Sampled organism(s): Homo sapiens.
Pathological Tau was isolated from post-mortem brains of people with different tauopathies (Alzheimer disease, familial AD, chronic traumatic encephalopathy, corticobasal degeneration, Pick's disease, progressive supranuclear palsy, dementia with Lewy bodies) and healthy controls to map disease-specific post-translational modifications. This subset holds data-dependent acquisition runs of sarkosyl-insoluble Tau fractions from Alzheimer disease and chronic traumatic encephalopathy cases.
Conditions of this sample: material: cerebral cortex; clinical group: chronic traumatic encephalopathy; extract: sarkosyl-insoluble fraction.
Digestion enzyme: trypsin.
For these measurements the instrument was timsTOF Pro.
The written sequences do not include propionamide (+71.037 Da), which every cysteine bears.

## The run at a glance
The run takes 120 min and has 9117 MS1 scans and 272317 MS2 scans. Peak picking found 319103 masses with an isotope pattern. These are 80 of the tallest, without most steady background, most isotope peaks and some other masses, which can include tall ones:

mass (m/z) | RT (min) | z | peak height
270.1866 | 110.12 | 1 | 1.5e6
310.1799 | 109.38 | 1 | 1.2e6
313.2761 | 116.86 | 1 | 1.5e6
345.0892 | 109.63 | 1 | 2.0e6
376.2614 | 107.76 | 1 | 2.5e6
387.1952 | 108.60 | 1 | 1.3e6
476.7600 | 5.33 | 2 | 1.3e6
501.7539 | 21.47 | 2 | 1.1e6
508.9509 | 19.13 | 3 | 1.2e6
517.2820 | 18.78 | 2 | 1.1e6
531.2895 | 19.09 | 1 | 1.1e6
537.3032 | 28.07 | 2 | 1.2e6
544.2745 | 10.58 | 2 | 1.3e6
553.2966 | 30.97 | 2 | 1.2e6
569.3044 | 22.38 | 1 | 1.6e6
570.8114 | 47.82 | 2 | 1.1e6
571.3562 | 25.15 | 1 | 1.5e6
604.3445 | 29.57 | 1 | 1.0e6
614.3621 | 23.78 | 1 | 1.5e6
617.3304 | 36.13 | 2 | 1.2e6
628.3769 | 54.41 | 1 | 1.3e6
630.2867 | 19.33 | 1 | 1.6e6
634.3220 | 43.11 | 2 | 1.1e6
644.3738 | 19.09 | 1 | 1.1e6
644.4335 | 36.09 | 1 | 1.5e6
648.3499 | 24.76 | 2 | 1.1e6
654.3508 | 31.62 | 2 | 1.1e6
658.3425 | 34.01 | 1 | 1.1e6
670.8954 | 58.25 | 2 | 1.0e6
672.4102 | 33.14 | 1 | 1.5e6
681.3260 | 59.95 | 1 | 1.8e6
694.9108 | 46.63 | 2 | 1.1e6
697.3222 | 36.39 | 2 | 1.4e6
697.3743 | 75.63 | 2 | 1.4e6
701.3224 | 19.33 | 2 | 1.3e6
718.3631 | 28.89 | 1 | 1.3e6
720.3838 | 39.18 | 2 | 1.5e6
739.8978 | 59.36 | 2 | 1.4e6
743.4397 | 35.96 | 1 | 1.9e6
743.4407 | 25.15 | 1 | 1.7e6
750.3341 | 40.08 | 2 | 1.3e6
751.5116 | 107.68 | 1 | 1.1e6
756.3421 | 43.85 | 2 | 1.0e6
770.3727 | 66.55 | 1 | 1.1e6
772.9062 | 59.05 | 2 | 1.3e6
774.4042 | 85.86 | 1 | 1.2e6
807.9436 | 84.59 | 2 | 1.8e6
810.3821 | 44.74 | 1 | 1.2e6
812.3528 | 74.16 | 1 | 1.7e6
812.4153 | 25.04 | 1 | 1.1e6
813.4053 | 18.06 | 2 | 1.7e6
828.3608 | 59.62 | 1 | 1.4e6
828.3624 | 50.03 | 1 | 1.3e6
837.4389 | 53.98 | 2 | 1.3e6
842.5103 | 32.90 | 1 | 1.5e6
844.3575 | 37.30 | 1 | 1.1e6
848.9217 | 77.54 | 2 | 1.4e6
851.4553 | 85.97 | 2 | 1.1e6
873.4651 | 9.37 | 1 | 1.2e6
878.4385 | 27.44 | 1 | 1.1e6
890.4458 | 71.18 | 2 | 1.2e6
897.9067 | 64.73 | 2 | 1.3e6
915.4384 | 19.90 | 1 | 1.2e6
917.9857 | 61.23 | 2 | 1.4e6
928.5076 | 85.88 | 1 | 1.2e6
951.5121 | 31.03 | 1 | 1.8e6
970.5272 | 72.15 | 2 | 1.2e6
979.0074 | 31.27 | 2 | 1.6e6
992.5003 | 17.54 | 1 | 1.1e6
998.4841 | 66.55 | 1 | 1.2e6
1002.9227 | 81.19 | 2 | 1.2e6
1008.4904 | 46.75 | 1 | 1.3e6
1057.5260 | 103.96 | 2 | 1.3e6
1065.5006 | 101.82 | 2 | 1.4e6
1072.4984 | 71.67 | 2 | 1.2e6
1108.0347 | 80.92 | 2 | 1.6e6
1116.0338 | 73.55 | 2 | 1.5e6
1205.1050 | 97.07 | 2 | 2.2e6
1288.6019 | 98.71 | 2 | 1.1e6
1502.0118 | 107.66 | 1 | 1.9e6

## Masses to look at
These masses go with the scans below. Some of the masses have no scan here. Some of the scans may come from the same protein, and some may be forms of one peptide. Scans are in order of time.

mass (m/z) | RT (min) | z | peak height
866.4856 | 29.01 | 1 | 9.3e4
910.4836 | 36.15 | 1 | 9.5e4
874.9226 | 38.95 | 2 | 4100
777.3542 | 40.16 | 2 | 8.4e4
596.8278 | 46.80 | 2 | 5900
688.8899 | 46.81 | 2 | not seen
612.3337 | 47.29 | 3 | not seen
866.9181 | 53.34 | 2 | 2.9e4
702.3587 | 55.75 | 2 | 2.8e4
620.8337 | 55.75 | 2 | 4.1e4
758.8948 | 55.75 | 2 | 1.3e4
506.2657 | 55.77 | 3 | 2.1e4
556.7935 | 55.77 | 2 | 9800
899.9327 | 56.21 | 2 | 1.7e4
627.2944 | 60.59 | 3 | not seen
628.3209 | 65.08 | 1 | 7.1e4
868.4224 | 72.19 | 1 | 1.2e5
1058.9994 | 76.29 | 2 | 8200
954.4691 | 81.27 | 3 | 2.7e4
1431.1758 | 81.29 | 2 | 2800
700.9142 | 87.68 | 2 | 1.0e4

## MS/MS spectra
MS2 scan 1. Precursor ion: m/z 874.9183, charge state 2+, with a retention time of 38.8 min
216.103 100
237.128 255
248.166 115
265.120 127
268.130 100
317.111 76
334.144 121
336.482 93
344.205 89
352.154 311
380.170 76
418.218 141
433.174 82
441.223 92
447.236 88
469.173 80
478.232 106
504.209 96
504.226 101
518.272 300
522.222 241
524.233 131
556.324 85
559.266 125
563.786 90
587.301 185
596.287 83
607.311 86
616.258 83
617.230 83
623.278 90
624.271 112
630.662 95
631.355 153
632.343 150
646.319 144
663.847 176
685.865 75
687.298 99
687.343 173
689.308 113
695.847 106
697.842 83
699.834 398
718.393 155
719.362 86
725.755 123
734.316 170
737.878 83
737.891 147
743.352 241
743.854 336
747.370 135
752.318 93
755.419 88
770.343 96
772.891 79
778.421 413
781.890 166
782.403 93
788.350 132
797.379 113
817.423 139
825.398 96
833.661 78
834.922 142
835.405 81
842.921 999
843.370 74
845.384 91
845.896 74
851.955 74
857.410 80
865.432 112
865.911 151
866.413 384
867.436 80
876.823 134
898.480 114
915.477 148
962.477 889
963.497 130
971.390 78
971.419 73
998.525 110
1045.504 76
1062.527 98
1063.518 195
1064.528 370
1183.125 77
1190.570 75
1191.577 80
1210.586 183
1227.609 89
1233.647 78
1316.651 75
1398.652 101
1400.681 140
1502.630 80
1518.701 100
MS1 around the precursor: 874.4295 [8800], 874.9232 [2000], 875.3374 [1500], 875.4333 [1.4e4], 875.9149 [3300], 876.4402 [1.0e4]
Matched peaks:
y5: 518.272
y6: 631.355
y7: 778.421
y8: 915.477
y9: 1062.527
y10: 1190.570
y11^2: 646.319
y12^2: 695.847
y14^2: 781.890
y15^2: 817.423
b6: 559.266
b7: 687.343
b9: 971.419
y9-17: 1045.504
y12-64^2: 663.847
y14-18^2: 772.891
precursor-64^2: 842.921
precursor-18^2: 865.911
precursor-17^2: 866.413
y10 13C: 1191.577
Candidate peptides:
1) DAATVTQM[+15.9949]HFLTGQGR 99%
Protein: Lethal(2) giant larvae protein homolog 1 (LLGL1, Q15334)
Probably co-isolated: TYSTSFTPM[+15.9949]YHAVTK, charge 2, m/z 875.42; its peaks: b2 265.120, b6 687.298, y6 718.393, b7 788.350, y8 962.477, y9 1063.518, y10 1210.586

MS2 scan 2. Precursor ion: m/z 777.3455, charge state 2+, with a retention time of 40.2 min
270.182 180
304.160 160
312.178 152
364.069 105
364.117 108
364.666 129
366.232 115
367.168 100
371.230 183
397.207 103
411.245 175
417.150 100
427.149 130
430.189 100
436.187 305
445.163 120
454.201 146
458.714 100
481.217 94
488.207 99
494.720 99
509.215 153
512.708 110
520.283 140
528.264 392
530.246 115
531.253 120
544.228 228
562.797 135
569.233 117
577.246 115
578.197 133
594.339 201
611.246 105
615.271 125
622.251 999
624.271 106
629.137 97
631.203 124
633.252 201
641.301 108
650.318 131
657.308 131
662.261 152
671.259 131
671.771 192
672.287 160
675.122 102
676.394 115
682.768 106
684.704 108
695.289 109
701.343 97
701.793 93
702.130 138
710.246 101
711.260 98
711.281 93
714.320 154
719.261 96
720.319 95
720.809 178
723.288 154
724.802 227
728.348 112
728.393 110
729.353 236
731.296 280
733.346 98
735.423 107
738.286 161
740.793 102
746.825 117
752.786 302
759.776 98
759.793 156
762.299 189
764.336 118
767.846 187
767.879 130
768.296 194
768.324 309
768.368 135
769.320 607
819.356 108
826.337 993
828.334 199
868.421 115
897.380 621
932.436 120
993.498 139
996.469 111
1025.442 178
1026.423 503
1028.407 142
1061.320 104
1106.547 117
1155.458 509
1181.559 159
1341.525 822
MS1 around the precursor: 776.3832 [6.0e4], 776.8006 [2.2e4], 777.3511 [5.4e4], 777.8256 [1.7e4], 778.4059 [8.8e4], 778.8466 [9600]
Matched peaks:
y3: 436.187
y5: 622.251
y6: 769.320
y7: 826.337
y8: 897.380
y9: 1026.423
y10: 1155.458
y12: 1341.525
y12^2: 671.259
y13^2: 720.809
b3: 270.182
b5: 528.264
b6: 657.308
b7: 728.348
b9: 932.436
y10-18^2: 569.233
y12-18^2: 662.261
Candidate peptides:
1) LVGEEEAGFGECDK 99%
Protein: Endonuclease domain-containing 1 protein (ENDOD1, O94919)

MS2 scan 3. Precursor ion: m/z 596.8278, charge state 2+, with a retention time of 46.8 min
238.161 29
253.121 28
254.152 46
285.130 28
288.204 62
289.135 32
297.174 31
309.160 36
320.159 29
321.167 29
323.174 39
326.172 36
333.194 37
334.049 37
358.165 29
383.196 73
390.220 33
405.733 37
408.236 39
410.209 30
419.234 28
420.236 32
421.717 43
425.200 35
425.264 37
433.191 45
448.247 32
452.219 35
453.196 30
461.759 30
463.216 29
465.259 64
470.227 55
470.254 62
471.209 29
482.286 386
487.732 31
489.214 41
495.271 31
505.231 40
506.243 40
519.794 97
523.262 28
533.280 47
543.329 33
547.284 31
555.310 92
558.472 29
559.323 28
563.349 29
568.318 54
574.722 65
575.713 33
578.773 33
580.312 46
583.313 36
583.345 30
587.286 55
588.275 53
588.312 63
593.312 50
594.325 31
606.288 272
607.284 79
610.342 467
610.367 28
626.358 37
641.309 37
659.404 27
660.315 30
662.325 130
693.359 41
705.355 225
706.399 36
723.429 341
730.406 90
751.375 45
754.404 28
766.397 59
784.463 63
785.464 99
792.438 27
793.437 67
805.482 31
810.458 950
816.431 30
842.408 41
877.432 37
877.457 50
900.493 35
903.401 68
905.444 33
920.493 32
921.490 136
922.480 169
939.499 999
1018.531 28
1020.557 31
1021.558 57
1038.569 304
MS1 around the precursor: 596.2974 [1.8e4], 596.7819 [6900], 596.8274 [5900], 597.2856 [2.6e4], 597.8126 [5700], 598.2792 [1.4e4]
Matched peaks:
y2: 288.204
y3: 425.264
y4: 482.286
y5: 610.342
y6: 723.429
y7: 810.458
y7^2: 405.733
y8: 939.499
y8^2: 470.254
y9: 1038.569
y9^2: 519.794
y10^2: 568.318
b3: 254.152
b4: 383.196
b5: 470.227
b6: 583.313
b9: 905.444
b10: 1018.531
y3-17: 408.236
y4-17: 465.259
y5-17: 593.312
y6-17: 706.399
y7-18: 792.438
y7-17: 793.437
y8-18: 921.490
y8-17: 922.480
y9-18: 1020.557
y9-17: 1021.558
b5-18: 452.219
b7-18: 693.359
b8-17: 751.375
a9: 877.457
precursor-17^2: 588.312
int. PVE: 326.172
Candidate peptides:
1) GPVESLQGHLR 99%
Protein: Lethal(2) giant larvae protein homolog 1 (LLGL1, Q15334)

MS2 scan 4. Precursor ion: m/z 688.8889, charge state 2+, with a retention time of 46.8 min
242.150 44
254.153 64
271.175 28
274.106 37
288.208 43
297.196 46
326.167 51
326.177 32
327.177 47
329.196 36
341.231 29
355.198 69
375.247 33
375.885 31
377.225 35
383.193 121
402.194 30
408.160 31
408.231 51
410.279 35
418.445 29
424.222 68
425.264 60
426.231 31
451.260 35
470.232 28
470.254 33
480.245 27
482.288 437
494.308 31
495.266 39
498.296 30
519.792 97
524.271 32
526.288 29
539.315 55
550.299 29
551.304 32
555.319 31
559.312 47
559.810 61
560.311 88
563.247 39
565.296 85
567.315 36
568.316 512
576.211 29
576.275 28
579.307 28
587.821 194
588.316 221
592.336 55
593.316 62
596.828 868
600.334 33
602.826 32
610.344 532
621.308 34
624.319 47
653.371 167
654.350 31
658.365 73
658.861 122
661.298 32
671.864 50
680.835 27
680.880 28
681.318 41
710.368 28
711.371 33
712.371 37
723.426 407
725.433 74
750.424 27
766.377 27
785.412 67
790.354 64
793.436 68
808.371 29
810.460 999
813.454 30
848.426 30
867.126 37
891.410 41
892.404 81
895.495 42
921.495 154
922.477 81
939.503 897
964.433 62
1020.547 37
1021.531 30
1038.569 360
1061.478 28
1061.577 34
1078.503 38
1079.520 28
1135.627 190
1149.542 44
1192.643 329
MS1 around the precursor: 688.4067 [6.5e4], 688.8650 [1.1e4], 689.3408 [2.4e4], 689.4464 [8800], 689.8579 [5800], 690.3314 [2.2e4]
Compared with scan 3, the neutral mass is about 184.12 Da heavier. Shared peaks include that scan's y5, y6, y7, y8, y8^2, y9, y9^2 and y10^2. Shifted by that mass: that scan's b4 to 567.315 (b6 here), b5 to 654.350 (b7 here).
Matched peaks:
y2: 288.208
y3: 425.264
y4: 482.288
y5: 610.344
y6: 723.426
y7: 810.460
y8: 939.503
y8^2: 470.254
y9: 1038.569
y9^2: 519.792
y10: 1135.627
y10^2: 568.316
y11: 1192.643
y11^2: 596.828
y12^2: 653.371
b3: 242.150
b6: 567.315
b7: 654.350
b9: 895.495
y2-17: 271.175
y3-17: 408.231
y5-17: 593.316
y7-17: 793.436
y8-18: 921.495
y8-17: 922.477
y9-18: 1020.547
y9-17: 1021.531
y10-18^2: 559.312
y10-17^2: 559.810
y11-18^2: 587.821
y11-17^2: 588.316
int. GPV: 254.153
int. GPVE: 383.193
int. PVESL: 526.288
Candidate peptides:
1) ALGPVESLQGHLR 99%
Protein: Lethal(2) giant larvae protein homolog 1 (LLGL1, Q15334)

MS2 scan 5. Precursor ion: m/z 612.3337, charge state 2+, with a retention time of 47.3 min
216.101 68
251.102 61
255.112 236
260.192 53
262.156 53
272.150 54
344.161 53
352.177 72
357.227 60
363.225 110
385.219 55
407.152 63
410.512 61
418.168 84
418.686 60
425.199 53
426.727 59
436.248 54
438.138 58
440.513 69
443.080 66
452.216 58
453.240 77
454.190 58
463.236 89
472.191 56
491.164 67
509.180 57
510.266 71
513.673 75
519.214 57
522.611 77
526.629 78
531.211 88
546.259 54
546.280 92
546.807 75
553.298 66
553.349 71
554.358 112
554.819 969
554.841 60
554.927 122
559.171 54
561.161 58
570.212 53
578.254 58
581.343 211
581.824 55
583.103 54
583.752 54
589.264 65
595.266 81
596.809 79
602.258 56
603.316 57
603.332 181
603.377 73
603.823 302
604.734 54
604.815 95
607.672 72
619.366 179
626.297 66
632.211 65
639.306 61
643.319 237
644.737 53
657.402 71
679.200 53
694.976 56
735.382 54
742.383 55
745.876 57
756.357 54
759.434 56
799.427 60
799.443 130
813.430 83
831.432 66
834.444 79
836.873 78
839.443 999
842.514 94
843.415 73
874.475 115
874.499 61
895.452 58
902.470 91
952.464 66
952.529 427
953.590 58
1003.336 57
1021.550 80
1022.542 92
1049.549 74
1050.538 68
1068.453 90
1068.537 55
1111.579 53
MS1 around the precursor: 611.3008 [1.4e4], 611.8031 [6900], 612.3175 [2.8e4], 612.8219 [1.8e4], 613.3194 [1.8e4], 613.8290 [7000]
Matched peaks:
y5: 643.319
y6: 742.383
y7: 839.443
y8: 952.529
y9^2: 554.819
b3: 385.219
b5: 581.343
b7: 831.432
b8: 902.470
b9: 1049.549
y4-17: 463.236
y5-17: 626.297
b2-17: 255.112
b7-18: 813.430
a3: 357.227
a5: 553.349
a8: 874.475
a9: 1021.550
precursor-18^2: 603.332
precursor-17^2: 603.823
int. YS: 251.102
Candidate peptides:
1) DRIPVYSAFR 99%
Protein: Endonuclease domain-containing 1 protein (ENDOD1, O94919)

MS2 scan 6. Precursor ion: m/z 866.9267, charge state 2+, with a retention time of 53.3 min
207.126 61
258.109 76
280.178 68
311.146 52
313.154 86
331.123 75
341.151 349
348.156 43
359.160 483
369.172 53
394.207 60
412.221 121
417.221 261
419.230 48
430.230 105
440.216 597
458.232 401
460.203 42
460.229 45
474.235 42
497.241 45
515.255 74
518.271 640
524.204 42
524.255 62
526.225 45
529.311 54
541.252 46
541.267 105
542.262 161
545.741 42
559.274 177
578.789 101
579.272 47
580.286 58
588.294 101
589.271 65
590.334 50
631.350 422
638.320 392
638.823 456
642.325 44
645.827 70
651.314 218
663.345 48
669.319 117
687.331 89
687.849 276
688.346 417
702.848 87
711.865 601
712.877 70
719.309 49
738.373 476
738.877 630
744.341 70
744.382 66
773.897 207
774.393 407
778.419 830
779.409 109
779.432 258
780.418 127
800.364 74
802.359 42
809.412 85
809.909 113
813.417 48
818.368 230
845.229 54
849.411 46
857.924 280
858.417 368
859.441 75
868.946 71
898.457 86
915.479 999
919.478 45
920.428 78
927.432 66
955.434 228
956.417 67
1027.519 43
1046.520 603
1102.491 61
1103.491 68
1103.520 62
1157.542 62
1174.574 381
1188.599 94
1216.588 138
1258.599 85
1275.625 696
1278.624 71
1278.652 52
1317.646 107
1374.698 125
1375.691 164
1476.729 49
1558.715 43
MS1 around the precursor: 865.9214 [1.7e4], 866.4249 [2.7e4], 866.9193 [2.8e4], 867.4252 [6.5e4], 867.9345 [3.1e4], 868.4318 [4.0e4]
Against scan 1, this peptide measures about 15.98 Da lighter. Shared peaks include that scan's b6, b7, y5, y6, y7 and y8. Shifted by that mass, divided by the ion's charge: that scan's b9 to 955.434, y10 to 1174.574, y11^2 to 638.320, y12^2 to 687.849, y14^2 to 773.897.
Matched peaks:
y4: 417.221
y5: 518.271
y6: 631.350
y7: 778.419
y8: 915.479
y9: 1046.520
y10: 1174.574
y11: 1275.625
y11^2: 638.320
y12: 1374.698
y12^2: 687.849
y13^2: 738.373
y14^2: 773.897
y15^2: 809.412
b3: 258.109
b4: 359.160
b5: 458.232
b6: 559.274
b7: 687.331
b8: 818.368
b9: 955.434
b10: 1102.491
b15: 1558.715
y8-17: 898.457
y9-17^2: 515.255
y10-17: 1157.542
y10-18^2: 578.789
y10-17^2: 579.272
y11-17: 1258.599
b4-18: 341.151
b5-18: 440.216
b6-18: 541.267
b7-18: 669.319
b8-18: 800.364
a5: 430.230
a9: 927.432
precursor-18^2: 857.924
precursor-17^2: 858.417
int. FLTG: 419.230
y11^2 13C: 638.823
y12^2 13C: 688.346
y13^2 13C: 738.877
y15^2 13C: 809.909
b10 13C: 1103.491
y12 13C: 1375.691
Candidate peptides:
1) DAATVTQMHFLTGQGR 99%
Protein: Lethal(2) giant larvae protein homolog 1 (LLGL1, Q15334)

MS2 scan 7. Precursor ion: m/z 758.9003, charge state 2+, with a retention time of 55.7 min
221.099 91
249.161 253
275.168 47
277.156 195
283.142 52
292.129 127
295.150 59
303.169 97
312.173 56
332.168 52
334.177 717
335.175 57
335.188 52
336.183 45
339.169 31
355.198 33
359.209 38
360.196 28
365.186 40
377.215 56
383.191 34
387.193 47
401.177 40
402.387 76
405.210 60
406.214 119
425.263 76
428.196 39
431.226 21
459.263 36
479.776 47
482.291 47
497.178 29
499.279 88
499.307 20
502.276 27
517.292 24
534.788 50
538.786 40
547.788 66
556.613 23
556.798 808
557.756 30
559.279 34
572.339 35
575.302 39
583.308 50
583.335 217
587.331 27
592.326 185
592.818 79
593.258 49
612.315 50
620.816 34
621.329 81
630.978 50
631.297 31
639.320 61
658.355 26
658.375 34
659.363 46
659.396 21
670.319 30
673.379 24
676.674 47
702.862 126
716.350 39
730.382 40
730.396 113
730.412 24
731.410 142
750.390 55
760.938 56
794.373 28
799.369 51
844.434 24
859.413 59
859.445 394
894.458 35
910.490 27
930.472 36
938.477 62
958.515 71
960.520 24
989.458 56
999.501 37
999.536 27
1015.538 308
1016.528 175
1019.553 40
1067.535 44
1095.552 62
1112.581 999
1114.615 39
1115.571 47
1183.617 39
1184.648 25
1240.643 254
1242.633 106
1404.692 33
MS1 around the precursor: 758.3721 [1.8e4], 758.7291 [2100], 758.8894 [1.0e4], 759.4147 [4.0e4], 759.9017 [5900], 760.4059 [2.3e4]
Matched peaks:
y2: 312.173
y3: 425.263
y4: 482.291
y5: 583.335
y6: 730.396
y7: 859.445
y8: 958.515
y9: 1015.538
y10: 1112.581
y10^2: 556.798
y11: 1183.617
y11^2: 592.326
y12: 1240.643
y12^2: 620.816
b2: 277.156
b3: 334.177
b4: 405.210
b6: 559.279
b7: 658.355
y2-17: 295.150
y10-17: 1095.552
y10-18^2: 547.788
y11-18^2: 583.308
y12-17^2: 612.315
a2: 249.161
precursor-17^2: 750.390
int. GAPG: 283.142
int. YGA: 292.129
int. PGVE: 383.191
Candidate peptides:
1) IYGAPGVEFTGLHR 99%
Protein: Lethal(2) giant larvae protein homolog 1 (LLGL1, Q15334)

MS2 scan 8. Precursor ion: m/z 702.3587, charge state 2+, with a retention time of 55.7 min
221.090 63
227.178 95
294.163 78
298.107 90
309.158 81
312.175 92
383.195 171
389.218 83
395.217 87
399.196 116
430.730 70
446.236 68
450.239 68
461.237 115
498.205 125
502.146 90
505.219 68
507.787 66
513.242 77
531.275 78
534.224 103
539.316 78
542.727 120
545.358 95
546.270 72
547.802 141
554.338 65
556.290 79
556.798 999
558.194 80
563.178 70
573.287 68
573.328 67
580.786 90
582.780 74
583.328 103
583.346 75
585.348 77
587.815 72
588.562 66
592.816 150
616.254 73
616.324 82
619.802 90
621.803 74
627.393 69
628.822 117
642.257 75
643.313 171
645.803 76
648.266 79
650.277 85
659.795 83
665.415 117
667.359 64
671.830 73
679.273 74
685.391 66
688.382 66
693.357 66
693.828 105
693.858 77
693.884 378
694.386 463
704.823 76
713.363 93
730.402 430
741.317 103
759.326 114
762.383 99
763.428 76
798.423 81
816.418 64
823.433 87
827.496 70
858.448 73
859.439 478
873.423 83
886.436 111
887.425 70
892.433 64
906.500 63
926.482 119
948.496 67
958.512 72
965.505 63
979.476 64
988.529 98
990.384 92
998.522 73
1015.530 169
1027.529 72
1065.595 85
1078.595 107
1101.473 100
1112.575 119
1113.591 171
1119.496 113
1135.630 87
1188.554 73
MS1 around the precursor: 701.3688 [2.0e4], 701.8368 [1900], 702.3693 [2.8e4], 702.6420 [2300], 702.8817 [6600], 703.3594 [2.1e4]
Relative to scan 7, this peptide measures about 113.08 Da lighter. Shared peaks include that scan's y2, y5, y6, y7, y8, y9, y10 and y10^2. Moved by the same mass: scan 7's b3 to 221.090 (b2 here).
Matched peaks:
y2: 312.175
y5: 583.328
y6: 730.402
y7: 859.439
y8: 958.512
y9: 1015.530
y10: 1112.575
y10^2: 556.798
b2: 221.090
y6-17: 713.363
y9-17: 998.522
y10-18^2: 547.802
precursor-18^2: 693.357
precursor-18^2 13C: 693.858
Candidate peptides:
1) YGAPGVEFTGLHR 99%
Protein: Lethal(2) giant larvae protein homolog 1 (LLGL1, Q15334)

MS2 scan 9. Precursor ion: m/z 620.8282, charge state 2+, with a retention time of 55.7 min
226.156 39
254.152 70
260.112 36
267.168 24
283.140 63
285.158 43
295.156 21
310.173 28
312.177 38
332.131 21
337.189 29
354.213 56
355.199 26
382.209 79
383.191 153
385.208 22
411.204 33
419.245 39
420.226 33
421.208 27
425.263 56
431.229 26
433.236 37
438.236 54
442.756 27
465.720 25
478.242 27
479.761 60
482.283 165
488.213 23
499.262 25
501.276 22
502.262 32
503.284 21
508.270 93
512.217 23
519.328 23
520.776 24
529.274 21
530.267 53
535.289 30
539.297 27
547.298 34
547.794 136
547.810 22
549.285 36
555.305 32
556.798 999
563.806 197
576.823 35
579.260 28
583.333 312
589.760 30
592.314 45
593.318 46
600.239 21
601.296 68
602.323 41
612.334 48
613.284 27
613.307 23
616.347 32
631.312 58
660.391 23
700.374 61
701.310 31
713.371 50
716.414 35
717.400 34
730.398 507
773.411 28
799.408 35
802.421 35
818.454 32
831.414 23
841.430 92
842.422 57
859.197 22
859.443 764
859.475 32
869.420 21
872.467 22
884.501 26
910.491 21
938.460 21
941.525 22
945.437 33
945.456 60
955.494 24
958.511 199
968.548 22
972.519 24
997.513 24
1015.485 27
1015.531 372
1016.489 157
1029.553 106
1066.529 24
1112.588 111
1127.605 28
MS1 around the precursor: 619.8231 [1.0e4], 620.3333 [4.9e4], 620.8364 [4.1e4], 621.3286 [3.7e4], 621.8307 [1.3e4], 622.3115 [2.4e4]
Against scan 8, this peptide measures about 163.06 Da lighter. The peaks in common include that scan's y2, y5, y6, y7, y8, y9, y10 and y10^2.
Matched peaks:
y2: 312.177
y3: 425.263
y4: 482.283
y5: 583.333
y6: 730.398
y7: 859.443
y8: 958.511
y8^2: 479.761
y9: 1015.531
y9^2: 508.270
y10: 1112.588
y10^2: 556.798
y11^2: 592.314
b4: 283.140
b5: 382.209
b11: 1066.529
y2-17: 295.156
y6-17: 713.371
y7-18: 841.430
y7-17: 842.422
y9-18: 997.513
y9-18^2: 499.262
y10-18^2: 547.794
a5: 354.213
int. PGV: 254.152
int. PGVE: 383.191
int. PGVEFT: 631.312
Candidate peptides:
1) GAPGVEFTGLHR 99%
Protein: Lethal(2) giant larvae protein homolog 1 (LLGL1, Q15334)

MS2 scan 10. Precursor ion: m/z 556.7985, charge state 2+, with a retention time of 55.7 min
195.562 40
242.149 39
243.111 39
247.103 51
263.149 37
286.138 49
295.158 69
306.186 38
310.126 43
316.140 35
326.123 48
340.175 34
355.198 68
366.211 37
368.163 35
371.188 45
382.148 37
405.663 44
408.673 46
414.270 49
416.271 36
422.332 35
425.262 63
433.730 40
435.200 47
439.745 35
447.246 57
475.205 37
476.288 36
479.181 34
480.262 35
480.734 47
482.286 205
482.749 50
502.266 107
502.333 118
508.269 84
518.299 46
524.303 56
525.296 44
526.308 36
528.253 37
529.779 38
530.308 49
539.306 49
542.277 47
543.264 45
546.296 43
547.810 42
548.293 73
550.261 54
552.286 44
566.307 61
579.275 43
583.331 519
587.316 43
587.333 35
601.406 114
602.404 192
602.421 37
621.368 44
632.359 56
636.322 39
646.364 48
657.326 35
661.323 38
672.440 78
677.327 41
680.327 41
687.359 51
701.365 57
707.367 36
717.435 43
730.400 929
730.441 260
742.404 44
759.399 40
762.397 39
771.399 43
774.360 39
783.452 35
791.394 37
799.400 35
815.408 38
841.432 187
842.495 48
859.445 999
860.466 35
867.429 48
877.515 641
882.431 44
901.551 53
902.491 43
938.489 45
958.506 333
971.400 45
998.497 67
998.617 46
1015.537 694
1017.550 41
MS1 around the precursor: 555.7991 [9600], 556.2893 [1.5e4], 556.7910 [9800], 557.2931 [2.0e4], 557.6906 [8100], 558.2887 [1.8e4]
Compared with scan 9, this peptide measures about 128.06 Da lighter. The two peak together, so the shorter may have broken off the longer in the ion source. Shared peaks include scan 9's y3, y4, y5, y6, y7, y8, y9 and y9^2.
Matched peaks:
y3: 425.262
y4: 482.286
y5: 583.331
y6: 730.400
y7: 859.445
y8: 958.506
y9: 1015.537
y9^2: 508.269
y5-17: 566.307
y7-18: 841.432
y9-17: 998.497
int. GVE: 286.138
Candidate peptides:
1) PGVEFTGLHR 99%
Protein: Lethal(2) giant larvae protein homolog 1 (LLGL1, Q15334)

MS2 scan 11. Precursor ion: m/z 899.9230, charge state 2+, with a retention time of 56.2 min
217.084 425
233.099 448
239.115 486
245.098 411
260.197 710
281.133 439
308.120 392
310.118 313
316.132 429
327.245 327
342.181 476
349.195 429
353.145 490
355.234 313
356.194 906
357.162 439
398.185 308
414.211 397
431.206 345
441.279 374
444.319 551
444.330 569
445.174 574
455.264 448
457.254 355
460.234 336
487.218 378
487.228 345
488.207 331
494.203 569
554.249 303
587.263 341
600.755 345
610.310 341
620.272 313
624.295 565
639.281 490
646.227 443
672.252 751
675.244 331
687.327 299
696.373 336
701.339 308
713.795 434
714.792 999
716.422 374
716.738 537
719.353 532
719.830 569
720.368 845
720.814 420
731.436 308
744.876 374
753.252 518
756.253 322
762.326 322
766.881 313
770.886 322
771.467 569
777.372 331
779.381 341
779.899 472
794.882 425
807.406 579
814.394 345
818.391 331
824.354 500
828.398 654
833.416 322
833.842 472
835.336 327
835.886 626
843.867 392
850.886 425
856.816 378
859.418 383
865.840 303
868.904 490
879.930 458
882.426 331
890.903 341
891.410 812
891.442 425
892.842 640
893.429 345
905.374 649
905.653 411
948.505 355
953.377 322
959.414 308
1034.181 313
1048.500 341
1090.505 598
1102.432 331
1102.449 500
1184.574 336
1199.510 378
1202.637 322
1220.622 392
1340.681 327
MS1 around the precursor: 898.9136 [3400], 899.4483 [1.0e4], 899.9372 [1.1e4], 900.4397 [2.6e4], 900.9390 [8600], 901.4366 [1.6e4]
Matched peaks: none made
Candidate peptides: no reliable match

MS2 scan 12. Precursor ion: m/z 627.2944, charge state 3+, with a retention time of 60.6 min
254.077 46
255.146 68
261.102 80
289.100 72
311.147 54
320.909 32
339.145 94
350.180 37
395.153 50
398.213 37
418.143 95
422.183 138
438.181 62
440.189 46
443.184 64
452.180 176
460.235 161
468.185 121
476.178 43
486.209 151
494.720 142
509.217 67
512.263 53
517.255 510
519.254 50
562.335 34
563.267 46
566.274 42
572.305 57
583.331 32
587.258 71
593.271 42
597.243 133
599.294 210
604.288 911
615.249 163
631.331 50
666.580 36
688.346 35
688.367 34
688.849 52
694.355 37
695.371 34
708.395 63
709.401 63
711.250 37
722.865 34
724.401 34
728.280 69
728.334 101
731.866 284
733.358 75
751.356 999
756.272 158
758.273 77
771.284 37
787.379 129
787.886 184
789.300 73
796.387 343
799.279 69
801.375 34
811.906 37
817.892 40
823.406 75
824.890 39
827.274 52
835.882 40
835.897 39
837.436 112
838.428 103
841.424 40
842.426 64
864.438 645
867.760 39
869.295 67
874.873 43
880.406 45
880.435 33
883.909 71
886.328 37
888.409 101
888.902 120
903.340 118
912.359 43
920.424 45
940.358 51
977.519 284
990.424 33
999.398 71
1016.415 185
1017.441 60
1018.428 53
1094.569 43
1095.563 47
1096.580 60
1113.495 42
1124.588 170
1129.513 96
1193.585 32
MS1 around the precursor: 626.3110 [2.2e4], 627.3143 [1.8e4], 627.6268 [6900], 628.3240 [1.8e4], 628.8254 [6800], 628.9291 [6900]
Matched peaks:
y4: 460.235
y5: 517.255
y6: 604.288
y7: 751.356
y8: 864.438
y9: 977.519
y10: 1124.588
y11^2: 631.331
y13^2: 688.346
y14^2: 731.866
y15^2: 796.387
b2: 289.100
b3: 418.143
b7: 756.272
b8: 903.340
b8^2: 452.180
b9: 1016.415
b10: 1129.513
y2-17: 255.146
y6-17: 587.258
y7-18: 733.358
y14-18^2: 722.865
y15-18^2: 787.379
y15-17^2: 787.886
b8-17: 886.328
b9-17: 999.398
a2: 261.102
a7: 728.280
y13^2 13C: 688.849
Candidate peptides:
1) NCESGGHFIIFSGGMPR 99%
Protein: Lethal(2) giant larvae protein homolog 1 (LLGL1, Q15334)

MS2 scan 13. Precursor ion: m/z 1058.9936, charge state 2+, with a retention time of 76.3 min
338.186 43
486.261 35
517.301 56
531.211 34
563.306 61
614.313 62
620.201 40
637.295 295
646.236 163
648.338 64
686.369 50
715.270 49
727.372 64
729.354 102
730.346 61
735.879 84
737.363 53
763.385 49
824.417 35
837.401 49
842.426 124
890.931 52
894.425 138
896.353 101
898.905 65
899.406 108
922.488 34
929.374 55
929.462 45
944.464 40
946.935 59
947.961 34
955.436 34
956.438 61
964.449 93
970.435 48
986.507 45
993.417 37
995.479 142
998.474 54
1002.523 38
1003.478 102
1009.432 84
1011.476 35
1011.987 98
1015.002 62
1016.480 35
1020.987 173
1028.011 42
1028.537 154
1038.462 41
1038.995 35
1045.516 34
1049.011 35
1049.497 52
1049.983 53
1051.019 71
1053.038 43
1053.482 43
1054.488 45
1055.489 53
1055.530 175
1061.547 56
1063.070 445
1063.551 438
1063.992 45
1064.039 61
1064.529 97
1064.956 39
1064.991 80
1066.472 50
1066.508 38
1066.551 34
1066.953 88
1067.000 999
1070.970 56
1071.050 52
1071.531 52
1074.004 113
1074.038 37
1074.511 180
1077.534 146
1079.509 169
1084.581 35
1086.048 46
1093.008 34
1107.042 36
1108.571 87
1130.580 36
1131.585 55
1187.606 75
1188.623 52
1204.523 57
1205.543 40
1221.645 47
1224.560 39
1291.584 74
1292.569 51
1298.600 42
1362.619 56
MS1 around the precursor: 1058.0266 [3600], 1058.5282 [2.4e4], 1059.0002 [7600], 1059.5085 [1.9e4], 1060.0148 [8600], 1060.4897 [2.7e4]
Matched peaks:
y2: 338.186
y5: 637.295
y7: 837.401
y8: 894.425
y9: 995.479
y10: 1108.571
y11: 1221.645
b6: 620.201
b8: 896.353
b9: 1009.432
y16-18^2: 890.931
b7-18: 715.270
b11-18: 1205.543
precursor-18^2: 1049.983
Candidate peptides:
1) CGSGEDLYILTGTVPSDYR 90%
Protein: Endonuclease domain-containing 1 protein (ENDOD1, O94919)

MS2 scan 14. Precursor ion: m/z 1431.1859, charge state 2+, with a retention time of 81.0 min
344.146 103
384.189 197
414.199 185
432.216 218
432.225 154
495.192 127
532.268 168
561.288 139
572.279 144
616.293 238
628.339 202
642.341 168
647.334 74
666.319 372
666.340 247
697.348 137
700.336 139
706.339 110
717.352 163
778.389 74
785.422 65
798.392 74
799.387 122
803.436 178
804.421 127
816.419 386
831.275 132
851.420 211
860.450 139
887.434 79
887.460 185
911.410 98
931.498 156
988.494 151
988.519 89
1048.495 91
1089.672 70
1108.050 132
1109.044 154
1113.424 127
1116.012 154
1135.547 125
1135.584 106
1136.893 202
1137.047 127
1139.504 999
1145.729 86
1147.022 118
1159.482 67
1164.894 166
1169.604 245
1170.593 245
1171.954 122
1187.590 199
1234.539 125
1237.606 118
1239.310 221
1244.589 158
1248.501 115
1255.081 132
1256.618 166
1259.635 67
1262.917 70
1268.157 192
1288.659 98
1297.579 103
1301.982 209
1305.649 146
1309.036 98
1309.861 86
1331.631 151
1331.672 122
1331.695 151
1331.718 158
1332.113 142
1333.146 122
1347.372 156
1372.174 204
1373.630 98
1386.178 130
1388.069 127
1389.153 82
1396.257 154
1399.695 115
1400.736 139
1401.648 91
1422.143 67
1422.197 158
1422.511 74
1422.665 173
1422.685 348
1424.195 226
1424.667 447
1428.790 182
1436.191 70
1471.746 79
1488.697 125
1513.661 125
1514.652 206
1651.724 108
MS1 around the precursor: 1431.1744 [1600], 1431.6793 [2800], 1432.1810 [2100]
Matched peaks:
y3: 432.216
y5: 666.319
y9: 1139.504
y11: 1297.579
y20^2: 1137.047
b7: 717.352
b8: 816.419
b9: 887.434
b10: 988.494
b11: 1135.547
y4-18: 561.288
b8-18: 798.392
b8-17: 799.387
b13-18: 1331.695
precursor-18^2: 1422.197
precursor-17^2: 1422.665
Candidate peptides:
1) SLSSDVQVATFTLTNSAPM[+15.9949]TQSFQER 60%
2) SLSSDVQVATFTLTNSAP[+15.9949]MTQSFQER 5%
3) none of these 35%
Protein: Endonuclease domain-containing 1 protein (ENDOD1, O94919), if the peptide is right

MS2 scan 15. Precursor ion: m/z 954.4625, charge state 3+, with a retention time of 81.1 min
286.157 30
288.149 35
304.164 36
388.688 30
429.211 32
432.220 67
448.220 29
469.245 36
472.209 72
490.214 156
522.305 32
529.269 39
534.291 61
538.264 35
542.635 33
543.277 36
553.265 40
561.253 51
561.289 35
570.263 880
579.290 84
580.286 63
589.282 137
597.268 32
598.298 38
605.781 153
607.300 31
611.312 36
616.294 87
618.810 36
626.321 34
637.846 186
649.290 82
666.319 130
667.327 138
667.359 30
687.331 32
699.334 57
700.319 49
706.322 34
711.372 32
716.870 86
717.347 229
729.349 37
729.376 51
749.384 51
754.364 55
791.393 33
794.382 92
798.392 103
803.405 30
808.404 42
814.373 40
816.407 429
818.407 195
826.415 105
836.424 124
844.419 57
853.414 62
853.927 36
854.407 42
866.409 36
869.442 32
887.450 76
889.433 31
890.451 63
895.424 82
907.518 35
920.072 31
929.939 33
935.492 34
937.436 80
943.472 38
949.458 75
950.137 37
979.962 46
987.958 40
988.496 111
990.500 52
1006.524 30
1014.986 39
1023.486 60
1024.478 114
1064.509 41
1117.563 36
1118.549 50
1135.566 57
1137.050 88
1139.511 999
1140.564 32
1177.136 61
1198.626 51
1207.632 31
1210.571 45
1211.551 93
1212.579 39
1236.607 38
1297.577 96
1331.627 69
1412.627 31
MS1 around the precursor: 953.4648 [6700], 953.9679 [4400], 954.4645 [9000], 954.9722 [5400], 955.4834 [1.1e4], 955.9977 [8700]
Matched peaks:
y2: 304.164
y3: 432.220
y4: 579.290
y5: 666.319
y6: 794.382
y7: 895.424
y7^2: 448.220
y9: 1139.511
y9^2: 570.263
y10: 1210.571
y10^2: 605.781
y11: 1297.577
y11^2: 649.290
y12^2: 706.322
y16^2: 937.436
y17^2: 987.958
y18^2: 1023.486
y20^2: 1137.050
b5: 490.214
b6: 589.282
b7: 717.347
b8: 816.407
b9: 887.450
b10: 988.496
b11: 1135.566
b12: 1236.607
y4-18: 561.289
y6-18^2: 388.688
y9-64^2: 538.264
y9-18^2: 561.253
y10-17^2: 597.268
y18-17^2: 1014.986
y19-17^2: 1064.509
b5-18: 472.209
b7-18: 699.334
b7-17: 700.319
b8-18: 798.392
b9-18: 869.442
b11-18: 1117.563
b11-17: 1118.549
Candidate peptides:
1) SLSSDVQVATFTLTNSAPM[+15.9949]TQSFQER 95%
Protein: Endonuclease domain-containing 1 protein (ENDOD1, O94919)

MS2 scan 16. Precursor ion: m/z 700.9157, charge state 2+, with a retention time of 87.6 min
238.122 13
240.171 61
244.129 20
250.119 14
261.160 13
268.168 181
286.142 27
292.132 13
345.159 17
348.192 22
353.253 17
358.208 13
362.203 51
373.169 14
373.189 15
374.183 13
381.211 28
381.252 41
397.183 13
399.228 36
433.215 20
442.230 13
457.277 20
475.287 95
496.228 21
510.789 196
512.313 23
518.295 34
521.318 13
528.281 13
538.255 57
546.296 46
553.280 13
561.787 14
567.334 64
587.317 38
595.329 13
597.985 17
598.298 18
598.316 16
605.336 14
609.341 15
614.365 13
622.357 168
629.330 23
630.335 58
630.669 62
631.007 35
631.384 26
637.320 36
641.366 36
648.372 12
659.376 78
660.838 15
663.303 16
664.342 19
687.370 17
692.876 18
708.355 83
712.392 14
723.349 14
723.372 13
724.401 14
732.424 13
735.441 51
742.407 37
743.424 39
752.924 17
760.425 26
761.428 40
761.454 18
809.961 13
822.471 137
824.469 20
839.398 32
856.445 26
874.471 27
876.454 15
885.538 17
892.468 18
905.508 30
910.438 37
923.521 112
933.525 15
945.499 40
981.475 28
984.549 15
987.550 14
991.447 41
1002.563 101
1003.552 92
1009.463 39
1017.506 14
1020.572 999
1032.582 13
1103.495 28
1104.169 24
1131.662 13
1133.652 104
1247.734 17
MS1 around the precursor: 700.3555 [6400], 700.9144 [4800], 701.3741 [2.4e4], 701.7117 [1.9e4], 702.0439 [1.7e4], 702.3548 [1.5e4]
Matched peaks:
y3: 362.203
y4: 475.287
y5: 631.384
y6: 760.425
y7: 874.471
y8: 1002.563
y4-18: 457.277
y5-17: 614.365
y6-18: 742.407
y8-18: 984.549
b4-17: 381.211
b6-18: 622.357
y6 13C: 761.428
Candidate peptides:
1) GILNKNERINTK picked at isotope +1 75%
2) none of these 25%
Protein: Oxygen-regulated protein 1 (RP1, P56715), if the peptide is right

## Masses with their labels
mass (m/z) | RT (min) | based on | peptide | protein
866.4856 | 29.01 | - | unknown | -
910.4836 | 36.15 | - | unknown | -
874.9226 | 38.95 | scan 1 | DAATVTQM[+15.9949]HFLTGQGR | LLGL1
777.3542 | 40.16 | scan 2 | LVGEEEAGFGECDK | ENDOD1
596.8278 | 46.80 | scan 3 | GPVESLQGHLR | LLGL1
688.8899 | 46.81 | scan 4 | ALGPVESLQGHLR | LLGL1
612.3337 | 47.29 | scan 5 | DRIPVYSAFR | ENDOD1
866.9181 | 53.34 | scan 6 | DAATVTQMHFLTGQGR | LLGL1
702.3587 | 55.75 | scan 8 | YGAPGVEFTGLHR | LLGL1
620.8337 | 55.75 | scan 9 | GAPGVEFTGLHR | LLGL1
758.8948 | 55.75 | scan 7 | IYGAPGVEFTGLHR | LLGL1
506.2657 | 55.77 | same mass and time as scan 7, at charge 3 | IYGAPGVEFTGLHR | LLGL1
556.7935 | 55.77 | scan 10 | PGVEFTGLHR | LLGL1
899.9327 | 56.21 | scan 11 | unknown | -
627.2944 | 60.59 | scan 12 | NCESGGHFIIFSGGMPR | LLGL1
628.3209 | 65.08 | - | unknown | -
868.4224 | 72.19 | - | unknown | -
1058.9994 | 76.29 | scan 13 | CGSGEDLYILTGTVPSDYR | ENDOD1
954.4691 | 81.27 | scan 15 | SLSSDVQVATFTLTNSAPM[+15.9949]TQSFQER | ENDOD1
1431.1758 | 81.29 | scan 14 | SLSSDVQVATFTLTNSAPM[+15.9949]TQSFQER (uncertain) | ENDOD1, if the peptide is right
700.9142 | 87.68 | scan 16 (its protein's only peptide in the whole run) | GILNKNERINTK picked at isotope +1 (uncertain) | RP1, if the peptide is right (rests on one peptide)

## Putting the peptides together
- Scans 1, 3, 4, 6, 7, 8, 9, 10 and 12: 8 peptides of Lethal(2) giant larvae protein homolog 1 (LLGL1, Q15334). These scans cover residues 60-89, 194-206 and 298-314 of its 1064 residues.
- Scans 2, 5, 13 and 15: 4 peptides of Endonuclease domain-containing 1 protein (ENDOD1, O94919). These scans cover residues 23-36, 73-82, 148-173 and 190-208 of its 500 residues. Scan 14 may belong here too.